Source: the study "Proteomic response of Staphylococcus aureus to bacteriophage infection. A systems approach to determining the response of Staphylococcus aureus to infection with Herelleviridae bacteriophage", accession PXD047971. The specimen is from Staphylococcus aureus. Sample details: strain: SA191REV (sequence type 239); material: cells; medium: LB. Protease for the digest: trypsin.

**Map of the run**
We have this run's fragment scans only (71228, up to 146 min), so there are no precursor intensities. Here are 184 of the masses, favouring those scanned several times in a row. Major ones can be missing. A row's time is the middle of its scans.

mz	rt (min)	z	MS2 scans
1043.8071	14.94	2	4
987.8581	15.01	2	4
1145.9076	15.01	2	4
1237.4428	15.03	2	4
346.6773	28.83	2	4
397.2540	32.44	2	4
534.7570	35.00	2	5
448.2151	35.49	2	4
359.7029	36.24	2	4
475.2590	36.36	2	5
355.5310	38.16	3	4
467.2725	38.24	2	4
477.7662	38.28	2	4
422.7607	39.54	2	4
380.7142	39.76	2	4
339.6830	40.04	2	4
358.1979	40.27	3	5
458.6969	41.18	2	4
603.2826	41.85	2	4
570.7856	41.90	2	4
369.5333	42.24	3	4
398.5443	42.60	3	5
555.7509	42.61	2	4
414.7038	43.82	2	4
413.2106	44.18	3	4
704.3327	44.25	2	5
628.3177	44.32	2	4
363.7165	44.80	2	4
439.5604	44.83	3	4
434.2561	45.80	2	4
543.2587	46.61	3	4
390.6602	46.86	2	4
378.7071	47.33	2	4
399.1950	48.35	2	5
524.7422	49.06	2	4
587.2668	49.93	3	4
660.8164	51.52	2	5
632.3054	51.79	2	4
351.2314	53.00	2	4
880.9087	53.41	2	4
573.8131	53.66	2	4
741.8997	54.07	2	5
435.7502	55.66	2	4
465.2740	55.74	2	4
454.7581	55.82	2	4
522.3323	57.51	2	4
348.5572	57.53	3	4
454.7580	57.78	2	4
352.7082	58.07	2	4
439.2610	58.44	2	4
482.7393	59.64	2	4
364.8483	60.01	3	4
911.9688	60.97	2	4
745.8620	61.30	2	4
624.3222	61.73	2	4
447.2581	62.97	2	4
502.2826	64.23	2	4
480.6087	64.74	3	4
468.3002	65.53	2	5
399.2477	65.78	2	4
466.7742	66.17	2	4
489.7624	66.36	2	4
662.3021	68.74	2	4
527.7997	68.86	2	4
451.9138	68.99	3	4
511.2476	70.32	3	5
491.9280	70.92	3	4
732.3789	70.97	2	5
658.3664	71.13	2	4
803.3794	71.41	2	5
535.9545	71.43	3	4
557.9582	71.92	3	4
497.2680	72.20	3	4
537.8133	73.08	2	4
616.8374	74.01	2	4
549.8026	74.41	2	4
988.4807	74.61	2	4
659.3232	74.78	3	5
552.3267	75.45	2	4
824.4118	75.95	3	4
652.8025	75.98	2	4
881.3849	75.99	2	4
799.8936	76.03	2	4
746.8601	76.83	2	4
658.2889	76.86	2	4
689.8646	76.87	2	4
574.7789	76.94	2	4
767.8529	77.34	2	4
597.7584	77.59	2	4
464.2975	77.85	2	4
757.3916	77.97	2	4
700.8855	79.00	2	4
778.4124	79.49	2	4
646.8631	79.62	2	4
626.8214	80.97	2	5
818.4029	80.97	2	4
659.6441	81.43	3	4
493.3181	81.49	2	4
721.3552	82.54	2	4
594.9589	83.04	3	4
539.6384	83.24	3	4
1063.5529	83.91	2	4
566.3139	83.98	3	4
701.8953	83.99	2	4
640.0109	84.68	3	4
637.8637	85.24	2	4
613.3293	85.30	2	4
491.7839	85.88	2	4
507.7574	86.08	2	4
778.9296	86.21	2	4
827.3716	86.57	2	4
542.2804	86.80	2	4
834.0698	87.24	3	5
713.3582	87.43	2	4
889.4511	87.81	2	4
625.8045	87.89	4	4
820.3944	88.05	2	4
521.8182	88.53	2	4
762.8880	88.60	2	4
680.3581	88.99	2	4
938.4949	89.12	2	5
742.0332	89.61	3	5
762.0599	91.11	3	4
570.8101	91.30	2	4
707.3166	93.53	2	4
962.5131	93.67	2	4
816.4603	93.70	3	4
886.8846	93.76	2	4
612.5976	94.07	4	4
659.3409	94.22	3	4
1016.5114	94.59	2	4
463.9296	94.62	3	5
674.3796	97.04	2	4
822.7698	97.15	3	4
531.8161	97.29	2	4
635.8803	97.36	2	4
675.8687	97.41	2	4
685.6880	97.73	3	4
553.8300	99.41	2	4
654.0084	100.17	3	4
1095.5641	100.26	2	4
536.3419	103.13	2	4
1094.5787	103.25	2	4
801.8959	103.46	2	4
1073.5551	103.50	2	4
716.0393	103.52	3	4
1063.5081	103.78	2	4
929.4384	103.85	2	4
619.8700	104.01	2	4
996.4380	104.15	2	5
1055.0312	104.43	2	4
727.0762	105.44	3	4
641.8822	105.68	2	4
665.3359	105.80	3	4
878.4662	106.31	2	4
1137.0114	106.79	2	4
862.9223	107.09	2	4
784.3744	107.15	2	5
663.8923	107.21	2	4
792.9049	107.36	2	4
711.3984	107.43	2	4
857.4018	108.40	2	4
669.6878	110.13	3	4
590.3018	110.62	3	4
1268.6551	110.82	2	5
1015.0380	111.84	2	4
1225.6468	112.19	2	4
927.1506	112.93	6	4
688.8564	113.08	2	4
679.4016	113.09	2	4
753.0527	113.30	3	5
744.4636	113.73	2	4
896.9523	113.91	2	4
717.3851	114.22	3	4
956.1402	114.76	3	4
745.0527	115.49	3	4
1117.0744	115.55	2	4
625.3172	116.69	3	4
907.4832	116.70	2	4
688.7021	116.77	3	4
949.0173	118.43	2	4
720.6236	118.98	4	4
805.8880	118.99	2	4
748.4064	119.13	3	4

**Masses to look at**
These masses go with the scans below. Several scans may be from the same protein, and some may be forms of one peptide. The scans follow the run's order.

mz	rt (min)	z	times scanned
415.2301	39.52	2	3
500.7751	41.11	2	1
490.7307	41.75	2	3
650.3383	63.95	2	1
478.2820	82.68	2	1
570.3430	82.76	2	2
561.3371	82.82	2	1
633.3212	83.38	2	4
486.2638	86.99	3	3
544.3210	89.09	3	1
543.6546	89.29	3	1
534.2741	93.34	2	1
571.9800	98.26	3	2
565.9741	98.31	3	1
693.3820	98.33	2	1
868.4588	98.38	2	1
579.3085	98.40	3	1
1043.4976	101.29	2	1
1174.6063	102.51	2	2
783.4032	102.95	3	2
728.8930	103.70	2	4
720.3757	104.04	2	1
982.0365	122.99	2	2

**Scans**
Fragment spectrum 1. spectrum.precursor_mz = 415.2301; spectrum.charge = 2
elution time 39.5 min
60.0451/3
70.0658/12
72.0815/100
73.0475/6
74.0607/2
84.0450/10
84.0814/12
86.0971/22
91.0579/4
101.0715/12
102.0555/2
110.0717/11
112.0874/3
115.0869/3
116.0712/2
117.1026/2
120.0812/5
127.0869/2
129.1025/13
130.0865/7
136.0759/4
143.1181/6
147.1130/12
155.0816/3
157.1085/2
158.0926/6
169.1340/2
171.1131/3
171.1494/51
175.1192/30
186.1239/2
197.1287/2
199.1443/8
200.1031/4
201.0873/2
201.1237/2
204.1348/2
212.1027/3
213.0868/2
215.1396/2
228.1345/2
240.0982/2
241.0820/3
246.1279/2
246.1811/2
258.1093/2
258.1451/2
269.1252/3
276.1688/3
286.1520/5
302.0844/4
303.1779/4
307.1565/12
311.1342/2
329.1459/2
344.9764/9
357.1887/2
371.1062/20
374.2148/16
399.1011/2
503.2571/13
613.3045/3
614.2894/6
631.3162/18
What it could be:
1) VVQEAQR	secure, 99%
Fragment ions: 72.0815 is immonium V | 84.0450 is immonium E-H2O | 101.0715 is immonium Q | 102.0555 is immonium E | 112.0874 is immonium R-NH3 | 157.1085 is y1-H2O | 158.0926 is y1-NH3 | 171.1494 is a2 | 175.1192 is y1 | 199.1443 is b2 | 200.1031 is int AQ | 201.0873 is int EA | 228.1345 is int VQ | 240.0982 is int QE-H2O | 258.1093 is int QE | 286.1520 is y2-NH3 | 303.1779 is y2 | 307.1565 is y5-H2O(2+) | 311.1342 is int QEA-H2O | 329.1459 is int QEA | 357.1887 is y3-NH3 | 374.2148 is y3 | 503.2571 is y4 | 613.3045 is y5-H2O | 614.2894 is y5-NH3 | 631.3162 is y5

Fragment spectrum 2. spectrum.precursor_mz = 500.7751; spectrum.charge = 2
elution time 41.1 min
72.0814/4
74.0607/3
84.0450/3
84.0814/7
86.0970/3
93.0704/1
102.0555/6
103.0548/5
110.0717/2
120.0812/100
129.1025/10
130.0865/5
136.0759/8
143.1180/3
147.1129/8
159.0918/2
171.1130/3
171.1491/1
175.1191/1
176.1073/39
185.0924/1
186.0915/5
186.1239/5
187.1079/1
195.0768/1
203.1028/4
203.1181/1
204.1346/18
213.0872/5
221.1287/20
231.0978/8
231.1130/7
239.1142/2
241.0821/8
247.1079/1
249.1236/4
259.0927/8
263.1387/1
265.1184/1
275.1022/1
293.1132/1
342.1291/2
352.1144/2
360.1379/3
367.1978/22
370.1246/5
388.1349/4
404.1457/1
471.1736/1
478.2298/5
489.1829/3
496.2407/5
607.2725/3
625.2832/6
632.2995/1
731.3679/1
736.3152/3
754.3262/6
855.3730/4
What it could be:
1) AVVVQ(deam)EAQR	outside chance, 25%
2) AVVVQEAQ(deam)R	outside chance, 15%
Fragment ions under the best match: 72.0814 is immonium V | 84.0450 is immonium E-H2O | 102.0555 is immonium E | 143.1180 is a2 | 171.1130 is b2 | 175.1191 is y1 | 632.2995 is y5 | 731.3679 is y6

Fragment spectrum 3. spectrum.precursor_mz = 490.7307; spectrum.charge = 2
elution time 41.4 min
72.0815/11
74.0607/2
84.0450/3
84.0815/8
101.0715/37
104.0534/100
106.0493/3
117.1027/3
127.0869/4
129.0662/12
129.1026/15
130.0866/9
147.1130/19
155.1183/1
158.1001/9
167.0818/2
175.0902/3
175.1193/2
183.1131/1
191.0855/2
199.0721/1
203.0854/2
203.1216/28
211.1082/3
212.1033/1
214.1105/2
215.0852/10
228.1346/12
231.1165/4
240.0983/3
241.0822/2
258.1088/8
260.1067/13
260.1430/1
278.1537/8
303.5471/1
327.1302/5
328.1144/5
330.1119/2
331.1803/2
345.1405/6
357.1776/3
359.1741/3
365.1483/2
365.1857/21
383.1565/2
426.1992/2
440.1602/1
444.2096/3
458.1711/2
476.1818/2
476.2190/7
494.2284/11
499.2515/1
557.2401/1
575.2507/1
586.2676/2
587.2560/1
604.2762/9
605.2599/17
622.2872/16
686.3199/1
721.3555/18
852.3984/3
What it could be:
1) GAMVQESMK	secure, 99%
Fragment ions: 72.0815 is immonium V | 84.0450 is immonium E-H2O | 84.0815 is immonium K-NH3 | 101.0715 is a2 | 104.0534 is immonium M | 129.0662 is b2 | 129.1026 is y1-H2O | 130.0866 is y1-NH3 | 147.1130 is y1 | 175.0902 is int AM-CO | 203.0854 is int AM | 203.1216 is int MV-CO | 228.1346 is int VQ | 231.1165 is int MV | 240.0983 is int QE-H2O | 258.1088 is int QE | 260.1067 is b3 | 260.1430 is y2-H2O | 278.1537 is y2 | 327.1302 is int QES-H2O | 331.1803 is a4 | 345.1405 is int QES | 357.1776 is int VQE | 359.1741 is b4 | 365.1857 is y3 | 444.2096 is int VQES | 476.1818 is int QESM | 476.2190 is y4-H2O | 494.2284 is y4 | 604.2762 is y5-H2O | 605.2599 is y5-NH3 | 622.2872 is y5 | 721.3555 is y6 | 852.3984 is y7

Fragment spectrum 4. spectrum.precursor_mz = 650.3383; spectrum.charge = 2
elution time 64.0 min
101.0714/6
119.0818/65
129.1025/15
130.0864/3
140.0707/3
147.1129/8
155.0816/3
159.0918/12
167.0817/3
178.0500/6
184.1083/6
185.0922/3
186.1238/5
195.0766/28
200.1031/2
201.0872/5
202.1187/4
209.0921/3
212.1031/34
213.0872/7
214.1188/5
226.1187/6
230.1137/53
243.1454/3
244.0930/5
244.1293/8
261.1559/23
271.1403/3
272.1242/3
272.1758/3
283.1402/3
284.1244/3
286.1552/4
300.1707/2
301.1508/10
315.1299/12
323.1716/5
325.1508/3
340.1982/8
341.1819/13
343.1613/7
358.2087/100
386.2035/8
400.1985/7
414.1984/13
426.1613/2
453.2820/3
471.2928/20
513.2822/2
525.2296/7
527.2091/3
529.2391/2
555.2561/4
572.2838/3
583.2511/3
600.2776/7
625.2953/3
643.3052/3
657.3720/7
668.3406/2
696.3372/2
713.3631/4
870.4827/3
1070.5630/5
What it could be:
1) TQAENVWLPNK	secure, 99%
Fragment ions: 101.0714 is immonium Q | 129.1025 is y1-H2O | 130.0864 is y1-NH3 | 147.1129 is y1 | 159.0918 is immonium W | 186.1238 is int NV-CO | 200.1031 is int QA | 201.0872 is int AE | 202.1187 is a2 | 212.1031 is b2-H2O | 213.0872 is b2-NH3 | 214.1188 is int NV | 230.1137 is b2 | 243.1454 is y2-H2O | 244.0930 is int EN | 244.1293 is y2-NH3 | 261.1559 is y2 | 272.1758 is int WL-CO | 283.1402 is b3-H2O | 284.1244 is b3-NH3 | 286.1552 is int VW | 300.1707 is int WL | 301.1508 is b3 | 315.1299 is int AEN | 325.1508 is int ENV-H2O | 340.1982 is y3-H2O | 341.1819 is y3-NH3 | 343.1613 is int ENV | 358.2087 is y3 | 400.1985 is int NVW | 414.1984 is int AENV | 453.2820 is y4-H2O | 471.2928 is y4 | 513.2822 is int NVWL | 527.2091 is b5-NH3 | 529.2391 is int ENVW | 625.2953 is b6-H2O | 643.3052 is b6 | 657.3720 is y5 | 870.4827 is y7 | 1070.5630 is y9

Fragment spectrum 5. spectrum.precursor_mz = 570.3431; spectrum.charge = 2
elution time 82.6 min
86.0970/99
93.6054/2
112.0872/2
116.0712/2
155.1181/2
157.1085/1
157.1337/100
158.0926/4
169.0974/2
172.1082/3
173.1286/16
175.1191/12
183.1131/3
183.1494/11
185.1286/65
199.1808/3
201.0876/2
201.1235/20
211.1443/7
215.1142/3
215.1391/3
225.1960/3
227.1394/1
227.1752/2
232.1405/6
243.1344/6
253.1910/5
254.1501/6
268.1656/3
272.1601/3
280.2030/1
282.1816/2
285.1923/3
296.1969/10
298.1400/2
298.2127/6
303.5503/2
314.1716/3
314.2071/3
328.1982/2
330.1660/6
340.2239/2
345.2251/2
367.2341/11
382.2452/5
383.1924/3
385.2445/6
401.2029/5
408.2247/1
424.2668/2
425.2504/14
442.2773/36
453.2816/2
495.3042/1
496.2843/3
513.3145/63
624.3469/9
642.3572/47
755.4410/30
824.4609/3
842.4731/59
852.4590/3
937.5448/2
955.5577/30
What it could be:
1) AILSLEAPIGR	secure, 99%
Fragment ions: 86.0970 is immonium L/I | 112.0872 is immonium R-NH3 | 157.1085 is y1-H2O | 157.1337 is a2 | 158.0926 is y1-NH3 | 169.0974 is int AP | 173.1286 is int LS-CO | 175.1191 is y1 | 183.1131 is int LS-H2O | 183.1494 is int PI-CO | 185.1286 is b2 | 199.1808 is int IL-CO | 201.0876 is int EA | 201.1235 is int LS | 211.1443 is int PI | 215.1142 is y2-NH3 | 215.1391 is int LE-CO | 227.1752 is int IL | 232.1405 is y2 | 243.1344 is int LE | 268.1656 is int PIG | 280.2030 is b3-H2O | 282.1816 is int API | 296.1969 is int ILS-H2O | 298.1400 is int EAP | 298.2127 is b3 | 314.1716 is int LEA | 314.2071 is int ILS | 328.1982 is y3-NH3 | 330.1660 is int SLE | 345.2251 is y3 | 367.2341 is b4-H2O | 385.2445 is b4 | 401.2029 is int SLEA | 424.2668 is y4-H2O | 425.2504 is y4-NH3 | 442.2773 is y4 | 496.2843 is y5-NH3 | 513.3145 is y5 | 624.3469 is y6-H2O | 642.3572 is y6 | 755.4410 is y7 | 824.4609 is y8-H2O | 842.4731 is y8 | 937.5448 is y9-H2O | 955.5577 is y9

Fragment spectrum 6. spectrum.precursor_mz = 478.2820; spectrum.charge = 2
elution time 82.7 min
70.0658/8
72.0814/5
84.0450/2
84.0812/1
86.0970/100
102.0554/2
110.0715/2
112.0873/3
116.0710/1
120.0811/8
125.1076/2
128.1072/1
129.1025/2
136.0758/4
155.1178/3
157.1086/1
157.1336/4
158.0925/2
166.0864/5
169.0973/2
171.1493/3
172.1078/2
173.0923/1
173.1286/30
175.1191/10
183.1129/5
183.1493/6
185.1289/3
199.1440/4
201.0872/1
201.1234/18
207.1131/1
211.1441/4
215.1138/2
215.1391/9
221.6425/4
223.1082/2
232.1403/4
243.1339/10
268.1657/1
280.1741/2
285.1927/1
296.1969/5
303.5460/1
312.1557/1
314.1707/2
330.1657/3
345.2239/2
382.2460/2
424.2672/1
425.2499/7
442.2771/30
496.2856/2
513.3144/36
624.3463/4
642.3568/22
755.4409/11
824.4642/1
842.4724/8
Relative to scan 5, this peptide measures about 184.12 Da lighter. Shared peaks include that scan's y1, y2, y3, y4, y5, y6, y7 and y8. Moved by the same mass: that scan's b4 to 201.1234 (b2 here).
What it could be:
1) LSLEAPIGR	secure, 99%
Fragment ions: 70.0658 is immonium P | 84.0450 is immonium E-H2O | 86.0970 is immonium L/I | 102.0554 is immonium E | 112.0873 is immonium R-NH3 | 157.1086 is y1-H2O | 158.0925 is y1-NH3 | 169.0973 is int AP | 173.0923 is int EA-CO | 173.1286 is a2 | 175.1191 is y1 | 183.1129 is b2-H2O | 183.1493 is int PI-CO | 201.0872 is int EA | 201.1234 is b2 | 211.1441 is int PI | 215.1138 is y2-NH3 | 215.1391 is int LE-CO | 221.6425 is y4(2+) | 232.1403 is y2 | 243.1339 is int LE | 268.1657 is int PIG | 296.1969 is b3-H2O | 312.1557 is int SLE-H2O | 314.1707 is int LEA | 330.1657 is int SLE | 345.2239 is y3 | 424.2672 is y4-H2O | 425.2499 is y4-NH3 | 442.2771 is y4 | 513.3144 is y5 | 624.3463 is y6-H2O | 642.3568 is y6 | 755.4409 is y7 | 824.4642 is y8-H2O | 842.4724 is y8

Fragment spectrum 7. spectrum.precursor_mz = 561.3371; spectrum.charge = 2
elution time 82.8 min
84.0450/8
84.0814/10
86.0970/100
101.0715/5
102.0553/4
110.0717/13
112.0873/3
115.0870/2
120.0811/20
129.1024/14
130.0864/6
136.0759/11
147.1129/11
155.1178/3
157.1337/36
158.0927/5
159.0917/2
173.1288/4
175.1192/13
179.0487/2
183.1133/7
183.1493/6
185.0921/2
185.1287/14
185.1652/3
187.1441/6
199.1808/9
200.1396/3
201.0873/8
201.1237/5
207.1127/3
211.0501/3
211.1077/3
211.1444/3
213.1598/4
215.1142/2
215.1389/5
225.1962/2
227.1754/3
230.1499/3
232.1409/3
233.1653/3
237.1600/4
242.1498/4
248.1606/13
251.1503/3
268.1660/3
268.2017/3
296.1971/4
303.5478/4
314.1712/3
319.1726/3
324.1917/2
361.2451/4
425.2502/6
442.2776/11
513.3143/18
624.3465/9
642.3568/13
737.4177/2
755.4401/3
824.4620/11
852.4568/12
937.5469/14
Compared with scan 5, the neutral mass is about 18.01 Da lighter. The peaks in common include that scan's b2, y1, y2, y4, y5, y6 and y7. Shifted by that mass: that scan's y8 to 824.4620, y9 to 937.5469.
What it could be:
1) AILS(-h2o)LEAPIGR	probable, 90%
Fragment ions: 84.0450 is immonium E-H2O | 86.0970 is immonium L/I | 102.0553 is immonium E | 112.0873 is immonium R-NH3 | 155.1178 is int LS(-h2o)-CO | 157.1337 is a2 | 158.0927 is y1-NH3 | 175.1192 is y1 | 183.1133 is int LS(-h2o) | 183.1493 is int PI-CO | 185.1287 is b2 | 199.1808 is int IL-CO | 201.0873 is int EA | 211.1444 is int PI | 215.1142 is y2-NH3 | 227.1754 is int IL | 232.1409 is y2 | 268.1660 is int PIG | 296.1971 is int ILS(-h2o) | 314.1712 is int LEA | 425.2502 is y4-NH3 | 442.2776 is y4 | 513.3143 is y5 | 624.3465 is y6-H2O | 642.3568 is y6 | 755.4401 is y7 | 824.4620 is y8 | 937.5469 is y9

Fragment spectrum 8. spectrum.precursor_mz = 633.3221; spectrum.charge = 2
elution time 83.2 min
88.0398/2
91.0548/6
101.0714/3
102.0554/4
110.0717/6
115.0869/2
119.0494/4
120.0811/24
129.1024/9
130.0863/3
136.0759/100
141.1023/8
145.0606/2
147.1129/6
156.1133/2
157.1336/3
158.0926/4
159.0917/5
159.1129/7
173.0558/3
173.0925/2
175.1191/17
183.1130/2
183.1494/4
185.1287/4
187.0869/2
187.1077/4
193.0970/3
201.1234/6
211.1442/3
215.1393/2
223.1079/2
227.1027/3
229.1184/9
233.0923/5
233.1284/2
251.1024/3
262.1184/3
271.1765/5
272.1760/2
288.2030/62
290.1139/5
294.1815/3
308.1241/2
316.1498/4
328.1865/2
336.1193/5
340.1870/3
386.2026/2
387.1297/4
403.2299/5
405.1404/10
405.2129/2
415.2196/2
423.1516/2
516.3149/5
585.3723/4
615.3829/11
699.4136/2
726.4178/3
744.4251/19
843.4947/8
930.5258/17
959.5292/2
What it could be:
1) DGYSVEVIDLR	secure, 99%
Fragment ions: 88.0398 is a1 | 102.0554 is immonium E | 136.0759 is immonium Y | 145.0606 is a2 | 158.0926 is y1-NH3 | 159.1129 is int SV-CO | 173.0558 is b2 | 175.1191 is y1 | 187.1077 is int SV | 201.1234 is int VE-CO | 223.1079 is int YS-CO | 229.1184 is int VE | 233.0923 is int YS-H2O | 251.1024 is int YS | 271.1765 is y2-NH3 | 288.2030 is y2 | 308.1241 is a3 | 316.1498 is int SVE | 328.1865 is int VEV | 336.1193 is b3 | 386.2026 is y3-NH3 | 403.2299 is y3 | 405.1404 is b4-H2O | 415.2196 is int SVEV | 423.1516 is b4 | 516.3149 is y4 | 615.3829 is y5 | 726.4178 is y6-H2O | 744.4251 is y6 | 843.4947 is y7 | 930.5258 is y8

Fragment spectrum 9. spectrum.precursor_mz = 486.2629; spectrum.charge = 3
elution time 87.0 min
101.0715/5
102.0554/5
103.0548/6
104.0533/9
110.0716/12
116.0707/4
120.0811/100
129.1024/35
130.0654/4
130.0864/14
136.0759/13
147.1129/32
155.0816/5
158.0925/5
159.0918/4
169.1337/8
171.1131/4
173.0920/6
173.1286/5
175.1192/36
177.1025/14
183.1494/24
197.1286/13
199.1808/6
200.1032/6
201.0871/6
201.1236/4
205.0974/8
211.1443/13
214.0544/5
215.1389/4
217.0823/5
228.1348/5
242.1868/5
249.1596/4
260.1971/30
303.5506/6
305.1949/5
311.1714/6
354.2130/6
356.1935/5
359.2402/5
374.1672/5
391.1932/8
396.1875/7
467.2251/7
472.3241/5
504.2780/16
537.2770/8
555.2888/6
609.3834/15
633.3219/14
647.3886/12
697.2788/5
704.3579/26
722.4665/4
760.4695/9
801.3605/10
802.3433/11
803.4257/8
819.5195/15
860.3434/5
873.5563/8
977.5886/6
What it could be:
1) QAGVGAAVVAELSER	secure, 99%
Fragment ions: 101.0715 is a1 | 102.0554 is immonium E | 158.0925 is y1-NH3 | 175.1192 is y1 | 200.1032 is b2 | 228.1348 is int AGV | 356.1935 is b4 | 374.1672 is y3-NH3 | 391.1932 is y3 | 396.1875 is b5-NH3 | 467.2251 is b6-NH3 | 504.2780 is y4 | 537.2770 is b7-H2O | 555.2888 is b7 | 633.3219 is y5 | 704.3579 is y6 | 803.4257 is y7

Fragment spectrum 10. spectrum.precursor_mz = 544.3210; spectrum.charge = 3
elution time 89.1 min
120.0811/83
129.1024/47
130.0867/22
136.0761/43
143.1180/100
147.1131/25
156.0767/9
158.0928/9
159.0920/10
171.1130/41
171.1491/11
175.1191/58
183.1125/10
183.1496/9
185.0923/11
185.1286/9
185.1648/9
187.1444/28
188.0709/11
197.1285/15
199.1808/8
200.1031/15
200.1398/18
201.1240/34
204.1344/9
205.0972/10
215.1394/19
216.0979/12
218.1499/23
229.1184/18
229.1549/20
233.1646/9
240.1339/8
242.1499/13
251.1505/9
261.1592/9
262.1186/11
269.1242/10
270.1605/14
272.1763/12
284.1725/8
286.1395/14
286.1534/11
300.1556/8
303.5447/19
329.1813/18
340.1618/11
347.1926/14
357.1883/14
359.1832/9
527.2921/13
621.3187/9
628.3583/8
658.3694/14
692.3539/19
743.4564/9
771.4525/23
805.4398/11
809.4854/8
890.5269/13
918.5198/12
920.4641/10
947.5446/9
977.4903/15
What it could be:
1) GIASQLLHHLIVEAK via the M+2 peak	secure, 98%
Fragment ions: 129.1024 is y1-H2O | 130.0867 is y1-NH3 | 143.1180 is a2 | 147.1131 is y1 | 171.1130 is b2 | 200.1398 is y2-H2O | 201.1240 is y2-NH3 | 218.1499 is y2 | 242.1499 is b3 | 300.1556 is int VEA | 329.1813 is b4 | 347.1926 is y3 | 527.2921 is b10-NH3(2+) | 809.4854 is y7

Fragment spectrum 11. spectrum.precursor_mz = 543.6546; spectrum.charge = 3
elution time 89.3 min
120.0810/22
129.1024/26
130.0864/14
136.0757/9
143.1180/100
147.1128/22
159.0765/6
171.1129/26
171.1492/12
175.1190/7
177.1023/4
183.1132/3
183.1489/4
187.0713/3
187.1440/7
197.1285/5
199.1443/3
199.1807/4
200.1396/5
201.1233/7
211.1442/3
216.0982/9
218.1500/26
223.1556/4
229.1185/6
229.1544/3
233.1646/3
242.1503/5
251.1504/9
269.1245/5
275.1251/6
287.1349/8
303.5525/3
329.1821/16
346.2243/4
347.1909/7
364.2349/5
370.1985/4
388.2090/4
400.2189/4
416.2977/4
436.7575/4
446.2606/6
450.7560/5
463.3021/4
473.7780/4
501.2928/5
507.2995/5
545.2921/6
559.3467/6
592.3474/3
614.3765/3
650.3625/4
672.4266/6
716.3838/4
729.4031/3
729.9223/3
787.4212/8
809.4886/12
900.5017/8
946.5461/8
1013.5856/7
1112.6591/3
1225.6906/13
What it could be:
1) GIASQLLHHLIVEAK	secure, 99%
Fragment ions: 129.1024 is y1-H2O | 130.0864 is y1-NH3 | 143.1180 is a2 | 147.1128 is y1 | 159.0765 is int AS | 171.1129 is b2 | 200.1396 is y2-H2O | 201.1233 is y2-NH3 | 216.0982 is int SQ | 218.1500 is y2 | 223.1556 is int LH-CO | 229.1185 is int VE | 242.1503 is b3 | 251.1504 is int LH | 269.1245 is int ASQ-H2O | 275.1251 is int HH | 287.1349 is int ASQ | 329.1821 is b4 | 347.1909 is y3 | 364.2349 is int LLH | 388.2090 is int LHH | 400.2189 is int IASQ | 446.2606 is y4 | 463.3021 is int HLIV | 473.7780 is y8(2+) | 501.2928 is int LLHH | 559.3467 is y5 | 592.3474 is b11(2+) | 672.4266 is y6 | 729.9223 is y13(2+) | 809.4886 is y7 | 946.5461 is y8

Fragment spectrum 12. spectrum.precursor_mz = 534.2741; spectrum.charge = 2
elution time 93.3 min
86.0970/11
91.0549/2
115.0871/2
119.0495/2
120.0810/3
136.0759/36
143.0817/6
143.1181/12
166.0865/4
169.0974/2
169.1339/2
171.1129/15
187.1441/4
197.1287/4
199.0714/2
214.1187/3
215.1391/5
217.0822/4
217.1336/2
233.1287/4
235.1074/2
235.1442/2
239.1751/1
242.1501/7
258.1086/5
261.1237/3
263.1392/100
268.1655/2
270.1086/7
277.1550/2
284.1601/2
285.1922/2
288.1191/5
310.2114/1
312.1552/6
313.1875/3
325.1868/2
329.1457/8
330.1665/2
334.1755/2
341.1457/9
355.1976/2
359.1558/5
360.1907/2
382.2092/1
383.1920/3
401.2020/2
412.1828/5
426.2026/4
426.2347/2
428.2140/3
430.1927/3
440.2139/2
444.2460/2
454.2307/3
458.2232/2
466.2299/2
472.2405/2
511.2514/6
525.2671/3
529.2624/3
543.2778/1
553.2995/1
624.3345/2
What it could be:
1) VAAADTIYPF	secure, 99%
Fragment ions: 86.0970 is immonium L/I | 115.0871 is int AA-CO | 120.0810 is immonium F | 136.0759 is immonium Y | 143.0817 is int AA | 143.1181 is a2 | 166.0865 is y1 | 171.1129 is b2 | 187.1441 is int TI-CO | 197.1287 is int TI-H2O | 199.0714 is int DT-H2O | 214.1187 is int AAA | 215.1391 is int TI | 217.0822 is int DT | 233.1287 is int YP-CO | 242.1501 is b3 | 258.1086 is int AAD | 261.1237 is int YP | 263.1392 is y2 | 270.1086 is int ADT-H2O | 277.1550 is int IY | 285.1922 is a4 | 288.1191 is int ADT | 312.1552 is int DTI-H2O | 313.1875 is b4 | 329.1457 is int AAAD | 330.1665 is int DTI | 359.1558 is int AADT | 401.2020 is int ADTI | 426.2026 is y3 | 428.2140 is b5 | 511.2514 is b6-H2O | 525.2671 is precursor-H2O(2+) | 529.2624 is b6 | 624.3345 is b7-H2O

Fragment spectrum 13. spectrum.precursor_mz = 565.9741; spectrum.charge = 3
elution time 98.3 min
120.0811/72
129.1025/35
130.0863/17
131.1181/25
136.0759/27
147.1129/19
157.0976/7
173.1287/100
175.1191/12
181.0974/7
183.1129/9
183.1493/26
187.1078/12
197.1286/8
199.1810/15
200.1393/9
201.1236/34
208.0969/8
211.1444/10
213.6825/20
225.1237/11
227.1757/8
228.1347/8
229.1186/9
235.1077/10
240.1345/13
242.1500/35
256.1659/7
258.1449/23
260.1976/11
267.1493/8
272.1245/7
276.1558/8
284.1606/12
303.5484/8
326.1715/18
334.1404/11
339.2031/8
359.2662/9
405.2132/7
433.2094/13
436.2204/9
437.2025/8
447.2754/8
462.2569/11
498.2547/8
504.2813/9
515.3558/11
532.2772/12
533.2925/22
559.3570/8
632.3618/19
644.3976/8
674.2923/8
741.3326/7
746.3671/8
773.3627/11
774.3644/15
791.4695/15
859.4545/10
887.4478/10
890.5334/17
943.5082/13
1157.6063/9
What it could be:
1) TVQPIDVDT(-h2o)IVASVEK	uncertain, 45%
2) TVQPIDVD(-h2o)TIVASVEK	outside chance, 35%
3) TVQPID(-h2o)VDTIVASVEK	outside chance, 5%
Fragment ions under the best match: 129.1025 is y1-H2O | 130.0863 is y1-NH3 | 147.1129 is y1 | 173.1287 is a2 | 183.1129 is b2-H2O | 201.1236 is b2 | 258.1449 is y2-H2O | 267.1493 is y5(2+) | 276.1558 is y2 | 326.1715 is int PID | 339.2031 is int QPI | 462.2569 is y4 | 533.2925 is y5 | 632.3618 is y6 | 943.5082 is y9 | 1157.6063 is y11

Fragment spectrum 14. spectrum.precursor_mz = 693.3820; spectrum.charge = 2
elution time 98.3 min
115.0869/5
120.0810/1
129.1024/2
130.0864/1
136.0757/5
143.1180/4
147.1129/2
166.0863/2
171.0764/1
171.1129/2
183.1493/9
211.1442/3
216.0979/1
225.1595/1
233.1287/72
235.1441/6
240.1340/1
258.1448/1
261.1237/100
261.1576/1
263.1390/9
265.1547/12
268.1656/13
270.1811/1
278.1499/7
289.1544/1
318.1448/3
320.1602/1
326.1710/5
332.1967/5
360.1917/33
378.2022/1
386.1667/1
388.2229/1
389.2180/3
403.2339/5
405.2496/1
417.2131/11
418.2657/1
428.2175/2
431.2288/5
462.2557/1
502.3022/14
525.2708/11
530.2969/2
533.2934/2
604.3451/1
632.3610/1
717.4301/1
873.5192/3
What it could be:
1) PIDVDTIVASVEK	probable, 85%
Fragment ions: 129.1024 is y1-H2O | 130.0864 is y1-NH3 | 147.1129 is y1 | 183.1493 is a2 | 211.1442 is b2 | 258.1448 is y2-H2O | 326.1710 is b3 | 462.2557 is y4 | 533.2934 is y5 | 632.3610 is y6

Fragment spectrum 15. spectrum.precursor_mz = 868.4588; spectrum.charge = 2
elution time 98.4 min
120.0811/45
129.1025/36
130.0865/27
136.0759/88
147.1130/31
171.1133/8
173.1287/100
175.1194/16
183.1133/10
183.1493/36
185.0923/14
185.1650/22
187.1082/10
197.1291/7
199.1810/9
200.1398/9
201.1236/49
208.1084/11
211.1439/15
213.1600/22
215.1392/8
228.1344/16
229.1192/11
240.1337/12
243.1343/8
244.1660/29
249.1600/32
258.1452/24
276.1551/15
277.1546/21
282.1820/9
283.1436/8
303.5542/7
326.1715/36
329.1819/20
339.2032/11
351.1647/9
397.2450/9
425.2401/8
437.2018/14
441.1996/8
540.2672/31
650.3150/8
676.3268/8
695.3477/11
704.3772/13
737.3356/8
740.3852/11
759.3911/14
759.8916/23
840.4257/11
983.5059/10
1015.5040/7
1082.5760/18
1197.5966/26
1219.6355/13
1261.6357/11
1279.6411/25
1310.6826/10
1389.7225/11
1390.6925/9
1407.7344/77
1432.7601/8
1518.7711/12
What it could be:
1) TVQPIDVDTIVASVEK and a sodium ion in place of a proton (+21.982 Da), position not fixed by the fragments	uncertain, 40%
Fragment ions: 129.1025 is y1-H2O | 130.0865 is y1-NH3 | 147.1130 is y1 | 173.1287 is a2 | 183.1133 is b2-H2O | 201.1236 is b2 | 258.1452 is y2-H2O | 276.1551 is y2 | 329.1819 is b3 | 339.2032 is int QPI | 676.3268 is b6 | 704.3772 is y13(2+) | 759.3911 is y14-H2O(2+) | 759.8916 is y14-NH3(2+) | 1197.5966 is y11 | 1310.6826 is y12 | 1389.7225 is y13-H2O | 1407.7344 is y13 | 1518.7711 is y14-NH3

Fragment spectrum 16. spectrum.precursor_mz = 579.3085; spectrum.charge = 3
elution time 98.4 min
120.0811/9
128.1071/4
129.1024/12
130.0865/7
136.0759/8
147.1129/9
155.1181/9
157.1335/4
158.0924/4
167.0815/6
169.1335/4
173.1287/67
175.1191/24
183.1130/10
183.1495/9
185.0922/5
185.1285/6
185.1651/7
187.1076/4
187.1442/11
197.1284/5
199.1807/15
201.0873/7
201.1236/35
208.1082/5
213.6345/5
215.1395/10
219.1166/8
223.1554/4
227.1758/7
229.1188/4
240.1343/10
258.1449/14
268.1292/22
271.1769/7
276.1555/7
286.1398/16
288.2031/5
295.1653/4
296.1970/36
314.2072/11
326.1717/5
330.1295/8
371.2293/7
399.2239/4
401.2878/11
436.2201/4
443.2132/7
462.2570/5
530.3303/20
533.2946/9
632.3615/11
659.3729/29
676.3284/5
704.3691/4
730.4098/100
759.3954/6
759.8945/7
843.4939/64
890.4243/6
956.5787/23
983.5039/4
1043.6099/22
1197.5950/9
Compared with scan 14, this peptide measures about 350.15 Da heavier. Shared peaks include scan 14's y1, y4, y5 and y6.
What it could be:
1) TVQPIDVDTIVASVEK with a sodium ion in place of a proton (+21.982 Da) (unlocalised)	probable, 90%
Fragment ions: 129.1024 is y1-H2O | 130.0865 is y1-NH3 | 147.1129 is y1 | 173.1287 is a2 | 183.1130 is b2-H2O | 201.1236 is b2 | 258.1449 is y2-H2O | 276.1555 is y2 | 296.1970 is int TIV-H2O | 314.2072 is int TIV | 326.1717 is int PID | 371.2293 is int IVAS | 462.2570 is y4 | 533.2946 is y5 | 632.3615 is y6 | 704.3691 is y13(2+) | 759.3954 is y14-H2O(2+) | 759.8945 is y14-NH3(2+) | 890.4243 is b8 | 983.5039 is y9 | 1197.5950 is y11

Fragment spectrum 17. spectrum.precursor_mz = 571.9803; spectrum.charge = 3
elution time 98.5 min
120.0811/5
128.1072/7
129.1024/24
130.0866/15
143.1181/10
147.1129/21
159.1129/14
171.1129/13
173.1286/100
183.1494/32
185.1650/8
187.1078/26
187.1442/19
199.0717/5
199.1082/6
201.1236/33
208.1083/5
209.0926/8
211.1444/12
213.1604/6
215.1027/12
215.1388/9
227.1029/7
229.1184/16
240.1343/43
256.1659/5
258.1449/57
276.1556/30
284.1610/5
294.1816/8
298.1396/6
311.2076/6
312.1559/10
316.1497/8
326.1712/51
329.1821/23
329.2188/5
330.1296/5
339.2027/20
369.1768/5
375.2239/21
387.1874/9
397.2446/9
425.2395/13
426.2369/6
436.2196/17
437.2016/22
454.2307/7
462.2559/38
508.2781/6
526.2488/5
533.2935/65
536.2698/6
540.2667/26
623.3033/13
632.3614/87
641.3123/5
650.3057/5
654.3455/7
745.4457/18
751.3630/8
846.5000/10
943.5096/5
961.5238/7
Compared with scan 16, the neutral mass is about 21.98 Da lighter. Shared peaks include scan 16's b2, y1, y2, y4, y5 and y6. Shifted by that mass: that scan's y9 to 961.5238.
What it could be:
1) TVQPIDVDTIVASVEK	secure, 99%
Fragment ions: 129.1024 is y1-H2O | 130.0866 is y1-NH3 | 143.1181 is int VA-CO | 147.1129 is y1 | 159.1129 is int SV-CO | 171.1129 is int VA | 173.1286 is a2 | 183.1494 is int PI-CO | 185.1650 is int IV-CO | 187.1078 is int SV | 187.1442 is int TI-CO | 201.1236 is b2 | 211.1444 is int PI | 213.1604 is int IV | 215.1027 is int DV | 215.1388 is int TI | 229.1184 is int ID | 258.1449 is y2-H2O | 276.1556 is y2 | 298.1396 is int VDT-H2O | 312.1559 is b3-NH3 | 316.1497 is int VDT | 326.1712 is int PID | 329.1821 is b3 | 330.1296 is int DVD | 339.2027 is int QPI | 375.2239 is y3 | 387.1874 is int ASVE | 425.2395 is int PIDV | 426.2369 is b4 | 454.2307 is int QPID | 462.2559 is y4 | 533.2935 is y5 | 540.2667 is int PIDVD | 632.3614 is y6 | 641.3123 is int PIDVDT | 654.3455 is b6 | 745.4457 is y7 | 846.5000 is y8 | 943.5096 is y9-H2O | 961.5238 is y9

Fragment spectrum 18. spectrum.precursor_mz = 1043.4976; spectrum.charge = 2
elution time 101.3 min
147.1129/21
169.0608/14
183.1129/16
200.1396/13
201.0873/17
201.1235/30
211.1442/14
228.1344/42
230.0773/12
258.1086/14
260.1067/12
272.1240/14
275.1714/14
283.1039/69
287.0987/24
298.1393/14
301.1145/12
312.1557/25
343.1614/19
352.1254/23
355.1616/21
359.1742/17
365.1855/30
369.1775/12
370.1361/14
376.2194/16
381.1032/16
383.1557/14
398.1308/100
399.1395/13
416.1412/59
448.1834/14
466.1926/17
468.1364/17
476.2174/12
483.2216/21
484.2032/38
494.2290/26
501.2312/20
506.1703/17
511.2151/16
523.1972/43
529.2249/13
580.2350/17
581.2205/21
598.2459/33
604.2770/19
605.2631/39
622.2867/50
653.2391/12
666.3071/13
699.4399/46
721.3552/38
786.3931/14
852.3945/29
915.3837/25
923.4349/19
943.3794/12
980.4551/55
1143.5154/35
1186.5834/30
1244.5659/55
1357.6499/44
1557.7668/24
Relative to scan 3, this peptide measures about 1105.53 Da heavier. Shared peaks include scan 3's y1, y3, y4, y5, y6 and y7.
What it could be:
1) EGNDISIITYGAMVQESMK	secure, 99%
Fragment ions: 147.1129 is y1 | 169.0608 is b2-H2O | 183.1129 is int IS-H2O | 200.1396 is int VQ-CO | 201.1235 is int IS | 228.1344 is int VQ | 230.0773 is int ND | 258.1086 is int QE | 260.1067 is int GAM | 283.1039 is b3-H2O | 287.0987 is int GND | 301.1145 is b3 | 343.1614 is int NDI | 359.1742 is int MVQ | 365.1855 is y3 | 398.1308 is b4-H2O | 416.1412 is b4 | 476.2174 is y4-H2O | 494.2290 is y4 | 501.2312 is a5 | 511.2151 is b5-H2O | 529.2249 is b5 | 598.2459 is b6-H2O | 604.2770 is y5-H2O | 605.2631 is y5-NH3 | 622.2867 is y5 | 721.3552 is y6 | 852.3945 is y7 | 923.4349 is y8 | 980.4551 is y9 | 1143.5154 is y10 | 1244.5659 is y11 | 1357.6499 is y12 | 1557.7668 is y14

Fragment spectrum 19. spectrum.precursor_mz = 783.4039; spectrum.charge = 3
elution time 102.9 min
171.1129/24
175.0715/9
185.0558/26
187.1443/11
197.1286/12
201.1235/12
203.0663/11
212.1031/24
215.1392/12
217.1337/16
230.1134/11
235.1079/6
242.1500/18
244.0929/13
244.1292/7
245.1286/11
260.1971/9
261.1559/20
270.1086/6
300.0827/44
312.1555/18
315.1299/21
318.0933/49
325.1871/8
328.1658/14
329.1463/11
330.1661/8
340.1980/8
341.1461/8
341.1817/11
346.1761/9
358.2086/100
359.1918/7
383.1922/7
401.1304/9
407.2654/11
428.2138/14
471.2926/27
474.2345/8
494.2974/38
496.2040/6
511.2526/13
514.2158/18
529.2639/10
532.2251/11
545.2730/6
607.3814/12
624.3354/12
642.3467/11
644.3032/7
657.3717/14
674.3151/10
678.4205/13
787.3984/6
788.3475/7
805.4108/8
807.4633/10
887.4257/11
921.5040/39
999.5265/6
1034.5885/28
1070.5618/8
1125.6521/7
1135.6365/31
Relative to scan 4, the neutral mass is about 1048.53 Da heavier. The peaks in common include that scan's y2, y3, y4, y5 and y9.
What it could be:
1) VAAADTIYPFTQAENVWLPNK	secure, 99%
Fragment ions: 171.1129 is b2 | 242.1500 is b3 | 244.1292 is y2-NH3 | 261.1559 is y2 | 312.1555 is int DTI-H2O | 315.1299 is int AEN | 325.1871 is int LPN | 328.1658 is int PFT-H2O | 329.1463 is int QAE | 330.1661 is int DTI | 340.1980 is y3-H2O | 341.1817 is y3-NH3 | 346.1761 is int PFT | 358.2086 is y3 | 428.2138 is b5 | 471.2926 is y4 | 474.2345 is int PFTQ | 511.2526 is b6-H2O | 529.2639 is b6 | 545.2730 is int PFTQA | 624.3354 is b7-H2O | 642.3467 is b7 | 657.3717 is y5 | 674.3151 is int PFTQAE | 787.3984 is b8-H2O | 805.4108 is b8 | 999.5265 is y8 | 1070.5618 is y9

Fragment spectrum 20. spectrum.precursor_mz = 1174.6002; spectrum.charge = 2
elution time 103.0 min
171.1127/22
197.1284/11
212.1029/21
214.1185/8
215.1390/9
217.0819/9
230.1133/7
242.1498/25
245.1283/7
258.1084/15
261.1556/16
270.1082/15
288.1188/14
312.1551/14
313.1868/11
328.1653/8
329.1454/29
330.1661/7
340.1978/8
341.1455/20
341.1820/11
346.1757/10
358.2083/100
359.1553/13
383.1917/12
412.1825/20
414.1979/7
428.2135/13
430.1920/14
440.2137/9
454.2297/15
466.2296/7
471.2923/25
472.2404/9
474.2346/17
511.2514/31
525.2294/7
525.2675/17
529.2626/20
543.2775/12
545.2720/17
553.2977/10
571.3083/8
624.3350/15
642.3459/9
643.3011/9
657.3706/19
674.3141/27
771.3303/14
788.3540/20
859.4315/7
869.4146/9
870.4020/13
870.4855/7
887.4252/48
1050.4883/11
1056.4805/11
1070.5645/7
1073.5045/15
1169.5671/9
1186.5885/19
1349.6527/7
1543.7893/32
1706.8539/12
Same neutral mass as scan 19, at another charge and at about the same time. Shared peaks include scan 19's b5, b6, b7, y2, y3, y4, y5 and y9.
What it could be:
1) VAAADTIYPFTQAENVWLPNK	secure, 99%
Fragment ions: 171.1127 is b2 | 214.1185 is int AAA | 242.1498 is b3 | 258.1084 is int AAD | 261.1556 is y2 | 270.1082 is int ADT-H2O | 288.1188 is int ADT | 312.1551 is int DTI-H2O | 313.1868 is b4 | 328.1653 is int PFT-H2O | 329.1454 is int QAE | 330.1661 is int DTI | 340.1978 is y3-H2O | 341.1820 is y3-NH3 | 346.1757 is int PFT | 358.2083 is y3 | 359.1553 is int AADT | 414.1979 is int AENV | 428.2135 is b5 | 430.1920 is int TQAE | 471.2923 is y4 | 474.2346 is int PFTQ | 511.2514 is b6-H2O | 529.2626 is b6 | 545.2720 is int PFTQA | 624.3350 is b7-H2O | 642.3459 is b7 | 657.3706 is y5 | 674.3141 is int PFTQAE | 870.4855 is y7 | 1070.5645 is y9 | 1543.7893 is y13 | 1706.8539 is y14

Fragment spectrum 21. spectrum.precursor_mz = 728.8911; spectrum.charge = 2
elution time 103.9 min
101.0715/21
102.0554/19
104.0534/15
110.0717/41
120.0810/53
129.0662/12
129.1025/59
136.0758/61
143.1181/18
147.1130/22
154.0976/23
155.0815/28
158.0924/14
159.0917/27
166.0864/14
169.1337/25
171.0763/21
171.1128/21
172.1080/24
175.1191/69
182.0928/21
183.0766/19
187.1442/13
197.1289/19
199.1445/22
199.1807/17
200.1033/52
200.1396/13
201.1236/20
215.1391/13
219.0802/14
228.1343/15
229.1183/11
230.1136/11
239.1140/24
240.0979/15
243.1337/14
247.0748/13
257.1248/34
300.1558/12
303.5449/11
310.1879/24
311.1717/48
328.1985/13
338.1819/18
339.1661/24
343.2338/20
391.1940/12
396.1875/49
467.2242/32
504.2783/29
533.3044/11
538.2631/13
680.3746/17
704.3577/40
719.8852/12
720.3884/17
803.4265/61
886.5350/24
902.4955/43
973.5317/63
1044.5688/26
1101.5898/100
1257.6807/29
The same neutral mass as scan 9, in a different charge state, but 17 min later. The peaks in common include scan 9's b2, y1, y3, y4, y6 and y7.
What it could be:
1) QAGVGAAVVAELSER	secure, 99%
Fragment ions: 101.0715 is a1 | 102.0554 is immonium E | 129.0662 is int AG | 143.1181 is int AV-CO | 158.0924 is y1-NH3 | 171.1128 is int AV | 172.1080 is a2 | 175.1191 is y1 | 182.0928 is b2-H2O | 183.0766 is b2-NH3 | 199.1445 is int VV | 200.1033 is b2 | 201.1236 is int LS | 215.1391 is int EL-CO | 228.1343 is int AGV | 239.1140 is b3-H2O | 240.0979 is b3-NH3 | 243.1337 is int EL | 257.1248 is b3 | 300.1558 is int VAE | 338.1819 is b4-H2O | 339.1661 is b4-NH3 | 391.1940 is y3 | 396.1875 is b5-NH3 | 467.2242 is b6-NH3 | 504.2783 is y4 | 538.2631 is b7-NH3 | 704.3577 is y6 | 719.8852 is precursor-H2O(2+) | 720.3884 is precursor-H2O(2+) M+1 | 803.4265 is y7 | 902.4955 is y8 | 973.5317 is y9 | 1044.5688 is y10 | 1101.5898 is y11 | 1257.6807 is y13

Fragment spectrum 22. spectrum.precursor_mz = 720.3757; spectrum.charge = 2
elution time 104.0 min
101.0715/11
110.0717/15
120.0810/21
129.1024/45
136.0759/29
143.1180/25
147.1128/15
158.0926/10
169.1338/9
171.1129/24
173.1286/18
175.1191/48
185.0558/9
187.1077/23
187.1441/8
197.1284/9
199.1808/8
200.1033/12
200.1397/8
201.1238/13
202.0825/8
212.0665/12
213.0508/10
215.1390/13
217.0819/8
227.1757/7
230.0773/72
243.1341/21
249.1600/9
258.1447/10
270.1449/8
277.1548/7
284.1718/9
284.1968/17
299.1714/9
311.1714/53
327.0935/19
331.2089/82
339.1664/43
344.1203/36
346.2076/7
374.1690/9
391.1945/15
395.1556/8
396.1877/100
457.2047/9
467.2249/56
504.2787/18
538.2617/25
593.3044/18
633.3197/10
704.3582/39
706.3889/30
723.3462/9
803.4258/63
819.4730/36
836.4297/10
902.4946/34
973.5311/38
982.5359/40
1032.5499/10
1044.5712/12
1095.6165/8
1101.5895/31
Compared with scan 9, the neutral mass is about 17.03 Da lighter. Shared peaks include scan 9's y1, y3, y4, y5, y6 and y7. Moved by the same mass: scan 9's b4 to 339.1664, b7 to 538.2617.
What it could be:
1) (pyro)-QAGVGAAVVAELSER	secure, 99%
Fragment ions: 101.0715 is immonium Q | 158.0926 is y1-NH3 | 175.1191 is y1 | 200.1033 is int GAA | 299.1714 is int VGAA | 311.1714 is a4 | 339.1664 is b4 | 374.1690 is y3-NH3 | 391.1945 is y3 | 396.1877 is b5 | 467.2249 is b6 | 504.2787 is y4 | 538.2617 is b7 | 633.3197 is y5 | 704.3582 is y6 | 803.4258 is y7 | 902.4946 is y8 | 973.5311 is y9 | 1044.5712 is y10 | 1101.5895 is y11
Further peaks fit a co-eluting peptide: GLLLSSIESNDPVLYFEHK (3+), giving 147.1128 is y1 | 171.1129 is b2 | 284.1718 is y2 | 284.1968 is b3 | 723.3462 is y5 | 836.4297 is y6 | 1032.5499 is y8

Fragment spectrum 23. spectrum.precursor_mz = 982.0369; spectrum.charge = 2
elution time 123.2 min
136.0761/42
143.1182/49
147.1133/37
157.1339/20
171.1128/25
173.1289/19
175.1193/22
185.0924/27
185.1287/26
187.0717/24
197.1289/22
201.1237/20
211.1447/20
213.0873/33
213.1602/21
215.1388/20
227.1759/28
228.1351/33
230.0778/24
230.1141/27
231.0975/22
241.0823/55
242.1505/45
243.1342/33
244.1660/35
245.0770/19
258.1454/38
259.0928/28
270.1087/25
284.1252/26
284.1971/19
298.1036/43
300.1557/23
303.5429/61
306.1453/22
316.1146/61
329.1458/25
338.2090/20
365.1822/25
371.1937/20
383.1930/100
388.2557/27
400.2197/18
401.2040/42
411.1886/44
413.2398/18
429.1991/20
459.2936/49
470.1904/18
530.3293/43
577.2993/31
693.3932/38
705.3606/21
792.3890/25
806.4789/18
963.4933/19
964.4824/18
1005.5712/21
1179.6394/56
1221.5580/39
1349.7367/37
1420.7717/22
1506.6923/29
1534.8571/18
What it could be: not identified
Some peaks fit a peptide that may have been co-isolated: EEGILAGISSGAAIYAAIQK (2+), giving 147.1133 is y1 | 259.0928 is b2 | 316.1146 is b3 | 388.2557 is y3 | 429.1991 is b4 | 459.2936 is y4 | 530.3293 is y5 | 693.3932 is y6 | 806.4789 is y7 | 1005.5712 is y10 | 1179.6394 is y12 | 1349.7367 is y14 | 1420.7717 is y15

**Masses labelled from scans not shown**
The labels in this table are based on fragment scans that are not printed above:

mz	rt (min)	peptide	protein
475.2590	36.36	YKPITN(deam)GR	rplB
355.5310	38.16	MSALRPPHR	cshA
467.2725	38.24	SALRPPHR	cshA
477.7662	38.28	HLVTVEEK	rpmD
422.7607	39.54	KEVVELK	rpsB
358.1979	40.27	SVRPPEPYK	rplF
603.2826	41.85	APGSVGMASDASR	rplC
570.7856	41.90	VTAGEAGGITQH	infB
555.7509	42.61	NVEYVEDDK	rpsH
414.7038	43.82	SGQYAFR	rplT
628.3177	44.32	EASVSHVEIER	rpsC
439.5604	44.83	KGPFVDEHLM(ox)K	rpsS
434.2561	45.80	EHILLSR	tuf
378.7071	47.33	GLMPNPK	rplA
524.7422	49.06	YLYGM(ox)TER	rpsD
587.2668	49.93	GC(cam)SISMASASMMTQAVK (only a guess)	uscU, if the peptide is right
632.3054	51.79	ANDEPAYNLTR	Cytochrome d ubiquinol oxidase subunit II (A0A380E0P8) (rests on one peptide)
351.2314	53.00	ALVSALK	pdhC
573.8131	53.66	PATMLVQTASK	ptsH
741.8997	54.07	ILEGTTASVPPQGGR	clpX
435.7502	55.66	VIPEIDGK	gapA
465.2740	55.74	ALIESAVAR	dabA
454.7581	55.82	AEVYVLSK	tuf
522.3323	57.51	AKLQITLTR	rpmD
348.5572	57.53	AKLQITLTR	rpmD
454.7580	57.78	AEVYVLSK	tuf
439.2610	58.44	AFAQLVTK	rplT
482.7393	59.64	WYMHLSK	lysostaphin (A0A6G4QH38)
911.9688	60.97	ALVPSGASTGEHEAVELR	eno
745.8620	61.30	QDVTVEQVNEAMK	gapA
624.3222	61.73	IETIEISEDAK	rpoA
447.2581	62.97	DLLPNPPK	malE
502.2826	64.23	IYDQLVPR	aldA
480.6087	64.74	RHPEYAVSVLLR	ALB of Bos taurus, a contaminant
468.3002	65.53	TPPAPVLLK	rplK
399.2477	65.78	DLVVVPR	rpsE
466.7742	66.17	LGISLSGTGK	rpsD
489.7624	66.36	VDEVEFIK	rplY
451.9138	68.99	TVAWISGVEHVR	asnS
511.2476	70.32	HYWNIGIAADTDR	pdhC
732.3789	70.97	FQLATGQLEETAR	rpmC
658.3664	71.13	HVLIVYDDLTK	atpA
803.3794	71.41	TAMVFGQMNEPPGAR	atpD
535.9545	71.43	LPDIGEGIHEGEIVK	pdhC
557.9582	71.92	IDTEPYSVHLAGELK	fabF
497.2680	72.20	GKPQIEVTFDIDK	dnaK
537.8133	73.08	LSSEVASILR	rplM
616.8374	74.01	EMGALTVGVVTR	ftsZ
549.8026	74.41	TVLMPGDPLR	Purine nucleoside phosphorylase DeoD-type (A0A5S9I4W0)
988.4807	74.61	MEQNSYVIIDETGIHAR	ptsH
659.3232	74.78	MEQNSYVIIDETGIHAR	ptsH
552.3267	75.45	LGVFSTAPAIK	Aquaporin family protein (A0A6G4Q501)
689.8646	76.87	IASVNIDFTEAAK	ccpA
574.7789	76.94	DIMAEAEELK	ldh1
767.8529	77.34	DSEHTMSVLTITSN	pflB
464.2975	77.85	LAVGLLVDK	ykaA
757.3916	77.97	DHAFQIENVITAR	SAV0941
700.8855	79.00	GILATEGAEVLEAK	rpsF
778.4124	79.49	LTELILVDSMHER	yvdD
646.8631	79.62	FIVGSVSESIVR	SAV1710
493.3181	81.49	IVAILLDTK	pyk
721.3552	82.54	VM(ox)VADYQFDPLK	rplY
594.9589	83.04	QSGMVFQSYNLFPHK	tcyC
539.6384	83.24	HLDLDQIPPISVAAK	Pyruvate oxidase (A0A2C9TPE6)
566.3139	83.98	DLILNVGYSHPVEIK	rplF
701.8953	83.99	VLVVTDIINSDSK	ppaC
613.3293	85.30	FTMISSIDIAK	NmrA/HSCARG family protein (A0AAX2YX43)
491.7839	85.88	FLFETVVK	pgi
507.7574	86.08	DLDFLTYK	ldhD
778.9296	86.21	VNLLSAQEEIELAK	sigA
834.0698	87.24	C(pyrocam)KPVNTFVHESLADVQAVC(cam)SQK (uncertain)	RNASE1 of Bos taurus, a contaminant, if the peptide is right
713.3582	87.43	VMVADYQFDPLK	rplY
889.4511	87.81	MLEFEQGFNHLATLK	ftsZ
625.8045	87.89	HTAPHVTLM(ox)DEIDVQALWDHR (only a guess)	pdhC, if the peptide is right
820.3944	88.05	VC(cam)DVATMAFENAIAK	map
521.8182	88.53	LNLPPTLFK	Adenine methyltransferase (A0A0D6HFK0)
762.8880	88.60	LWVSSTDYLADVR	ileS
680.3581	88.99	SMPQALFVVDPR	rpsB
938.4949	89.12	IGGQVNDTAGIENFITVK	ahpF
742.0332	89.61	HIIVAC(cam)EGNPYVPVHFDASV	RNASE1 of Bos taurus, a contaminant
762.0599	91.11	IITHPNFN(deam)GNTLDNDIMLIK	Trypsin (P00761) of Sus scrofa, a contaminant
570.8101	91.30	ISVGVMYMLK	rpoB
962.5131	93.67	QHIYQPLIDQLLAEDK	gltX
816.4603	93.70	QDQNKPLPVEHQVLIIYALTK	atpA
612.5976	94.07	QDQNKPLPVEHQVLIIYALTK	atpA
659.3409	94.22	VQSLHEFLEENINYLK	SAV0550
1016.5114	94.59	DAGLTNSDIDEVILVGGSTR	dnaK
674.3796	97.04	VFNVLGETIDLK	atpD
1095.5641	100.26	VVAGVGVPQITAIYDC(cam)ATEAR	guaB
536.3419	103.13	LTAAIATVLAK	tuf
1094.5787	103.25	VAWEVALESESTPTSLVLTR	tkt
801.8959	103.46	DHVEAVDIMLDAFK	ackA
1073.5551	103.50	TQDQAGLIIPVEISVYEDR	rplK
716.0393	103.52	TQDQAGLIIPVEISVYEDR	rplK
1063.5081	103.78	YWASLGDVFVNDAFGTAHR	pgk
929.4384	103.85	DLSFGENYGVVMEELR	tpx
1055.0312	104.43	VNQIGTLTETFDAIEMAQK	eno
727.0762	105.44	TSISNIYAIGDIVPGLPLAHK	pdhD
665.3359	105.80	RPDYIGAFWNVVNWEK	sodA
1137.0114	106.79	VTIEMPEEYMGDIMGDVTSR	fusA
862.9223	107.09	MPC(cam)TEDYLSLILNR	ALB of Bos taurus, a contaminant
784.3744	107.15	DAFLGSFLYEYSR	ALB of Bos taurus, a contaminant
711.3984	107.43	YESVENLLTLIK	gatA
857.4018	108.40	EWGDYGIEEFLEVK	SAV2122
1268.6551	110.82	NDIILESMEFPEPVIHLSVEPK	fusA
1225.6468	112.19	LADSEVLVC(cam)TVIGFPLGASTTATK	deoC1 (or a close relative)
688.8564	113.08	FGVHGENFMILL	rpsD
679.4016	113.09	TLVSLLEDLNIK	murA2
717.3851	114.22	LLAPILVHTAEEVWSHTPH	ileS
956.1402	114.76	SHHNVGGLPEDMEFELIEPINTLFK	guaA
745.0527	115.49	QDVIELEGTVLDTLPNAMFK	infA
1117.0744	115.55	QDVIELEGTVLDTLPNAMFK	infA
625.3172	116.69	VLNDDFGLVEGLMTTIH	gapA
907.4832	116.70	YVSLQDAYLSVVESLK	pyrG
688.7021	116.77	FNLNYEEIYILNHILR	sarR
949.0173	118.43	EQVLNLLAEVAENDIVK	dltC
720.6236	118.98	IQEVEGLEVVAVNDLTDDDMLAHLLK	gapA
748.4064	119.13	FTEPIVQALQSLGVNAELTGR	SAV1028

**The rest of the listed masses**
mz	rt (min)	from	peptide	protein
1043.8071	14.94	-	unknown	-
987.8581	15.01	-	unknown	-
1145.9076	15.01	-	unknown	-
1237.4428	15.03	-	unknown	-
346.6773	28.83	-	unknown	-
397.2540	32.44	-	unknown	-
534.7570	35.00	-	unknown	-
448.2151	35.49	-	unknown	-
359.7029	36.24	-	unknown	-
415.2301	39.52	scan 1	VVQEAQR	pdhB
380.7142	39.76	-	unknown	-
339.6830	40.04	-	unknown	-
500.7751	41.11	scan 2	AVVVQ(deam)EAQR (only a guess)	pdhB, if the peptide is right
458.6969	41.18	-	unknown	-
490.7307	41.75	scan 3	GAMVQESMK	pdhB
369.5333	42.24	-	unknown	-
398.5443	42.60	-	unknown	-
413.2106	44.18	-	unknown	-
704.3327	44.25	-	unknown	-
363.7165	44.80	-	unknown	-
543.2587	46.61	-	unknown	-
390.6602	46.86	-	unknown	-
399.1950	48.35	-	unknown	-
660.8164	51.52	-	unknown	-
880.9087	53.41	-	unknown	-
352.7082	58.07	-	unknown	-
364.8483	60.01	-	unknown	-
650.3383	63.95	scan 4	TQAENVWLPNK	pdhB
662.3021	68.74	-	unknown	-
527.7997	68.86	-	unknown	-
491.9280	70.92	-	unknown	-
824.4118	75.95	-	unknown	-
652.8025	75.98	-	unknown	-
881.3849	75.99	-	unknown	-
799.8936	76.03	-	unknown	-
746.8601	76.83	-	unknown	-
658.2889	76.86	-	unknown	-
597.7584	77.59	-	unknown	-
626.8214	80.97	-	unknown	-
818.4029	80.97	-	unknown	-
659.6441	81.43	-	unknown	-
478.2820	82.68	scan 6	LSLEAPIGR	pdhB
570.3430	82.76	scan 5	AILSLEAPIGR	pdhB
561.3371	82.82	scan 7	AILS(-h2o)LEAPIGR	pdhB
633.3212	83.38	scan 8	DGYSVEVIDLR	pdhB
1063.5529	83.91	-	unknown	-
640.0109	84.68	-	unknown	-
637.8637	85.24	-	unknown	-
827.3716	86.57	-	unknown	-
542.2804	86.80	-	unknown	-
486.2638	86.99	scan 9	QAGVGAAVVAELSER	pdhB
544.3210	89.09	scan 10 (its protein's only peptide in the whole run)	GIASQLLHHLIVEAK via the M+2 peak	N-acetyltransferase (A0A641A776) (rests on one peptide)
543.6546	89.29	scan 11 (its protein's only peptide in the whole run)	GIASQLLHHLIVEAK	N-acetyltransferase (A0A641A776) (rests on one peptide)
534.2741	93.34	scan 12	VAAADTIYPF	pdhB
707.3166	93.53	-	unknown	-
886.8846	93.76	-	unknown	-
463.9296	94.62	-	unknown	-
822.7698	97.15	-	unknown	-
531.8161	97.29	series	likely a PEG-type polymer or detergent, in a series 44.026 Da apart in neutral mass	-
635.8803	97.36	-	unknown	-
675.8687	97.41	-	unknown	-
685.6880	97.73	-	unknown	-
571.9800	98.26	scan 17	TVQPIDVDTIVASVEK	pdhB
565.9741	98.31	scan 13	TVQPIDVDT(-h2o)IVASVEK (site uncertain)	pdhB
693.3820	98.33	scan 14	PIDVDTIVASVEK	pdhB
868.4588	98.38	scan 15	TVQPIDVDTIVASVEK with a sodium ion in place of a proton (+21.982 Da) (unlocalised) (only a guess)	pdhB, if the peptide is right
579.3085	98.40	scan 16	TVQPIDVDTIVASVEK + a sodium ion in place of a proton (+21.982 Da) (site open)	pdhB
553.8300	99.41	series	likely a PEG-type polymer or detergent, in a series 44.026 Da apart in neutral mass	-
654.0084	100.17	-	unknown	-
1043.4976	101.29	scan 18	EGNDISIITYGAMVQESMK	pdhB
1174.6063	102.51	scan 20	VAAADTIYPFTQAENVWLPNK	pdhB
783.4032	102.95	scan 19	VAAADTIYPFTQAENVWLPNK	pdhB
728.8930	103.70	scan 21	QAGVGAAVVAELSER	pdhB
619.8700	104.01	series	likely a PEG-type polymer or detergent, in a series 44.026 Da apart in neutral mass	-
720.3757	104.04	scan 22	(pyro)-QAGVGAAVVAELSER	pdhB
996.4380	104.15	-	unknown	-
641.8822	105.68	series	likely a PEG-type polymer or detergent, in a series 44.026 Da apart in neutral mass	-
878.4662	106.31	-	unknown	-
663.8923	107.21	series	likely a PEG-type polymer or detergent, in a series 44.026 Da apart in neutral mass	-
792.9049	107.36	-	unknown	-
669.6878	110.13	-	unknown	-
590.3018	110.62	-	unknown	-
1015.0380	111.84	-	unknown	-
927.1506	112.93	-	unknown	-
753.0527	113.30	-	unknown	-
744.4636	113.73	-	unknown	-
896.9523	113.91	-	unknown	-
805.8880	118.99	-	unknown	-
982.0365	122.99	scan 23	unknown	-

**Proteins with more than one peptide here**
- Scans 1, 3, 4, 5, 6, 7, 8, 9, 12, 13, 14, 16, 17, 18, 19, 20, 21 and 22: 12 peptides of Pyruvate dehydrogenase E1 component subunit beta (pdhB, P0A0A3). These scans cover residues 201-219, 227-253 and 259-312 of its 325 residues. Scans 2 and 15 may belong here too.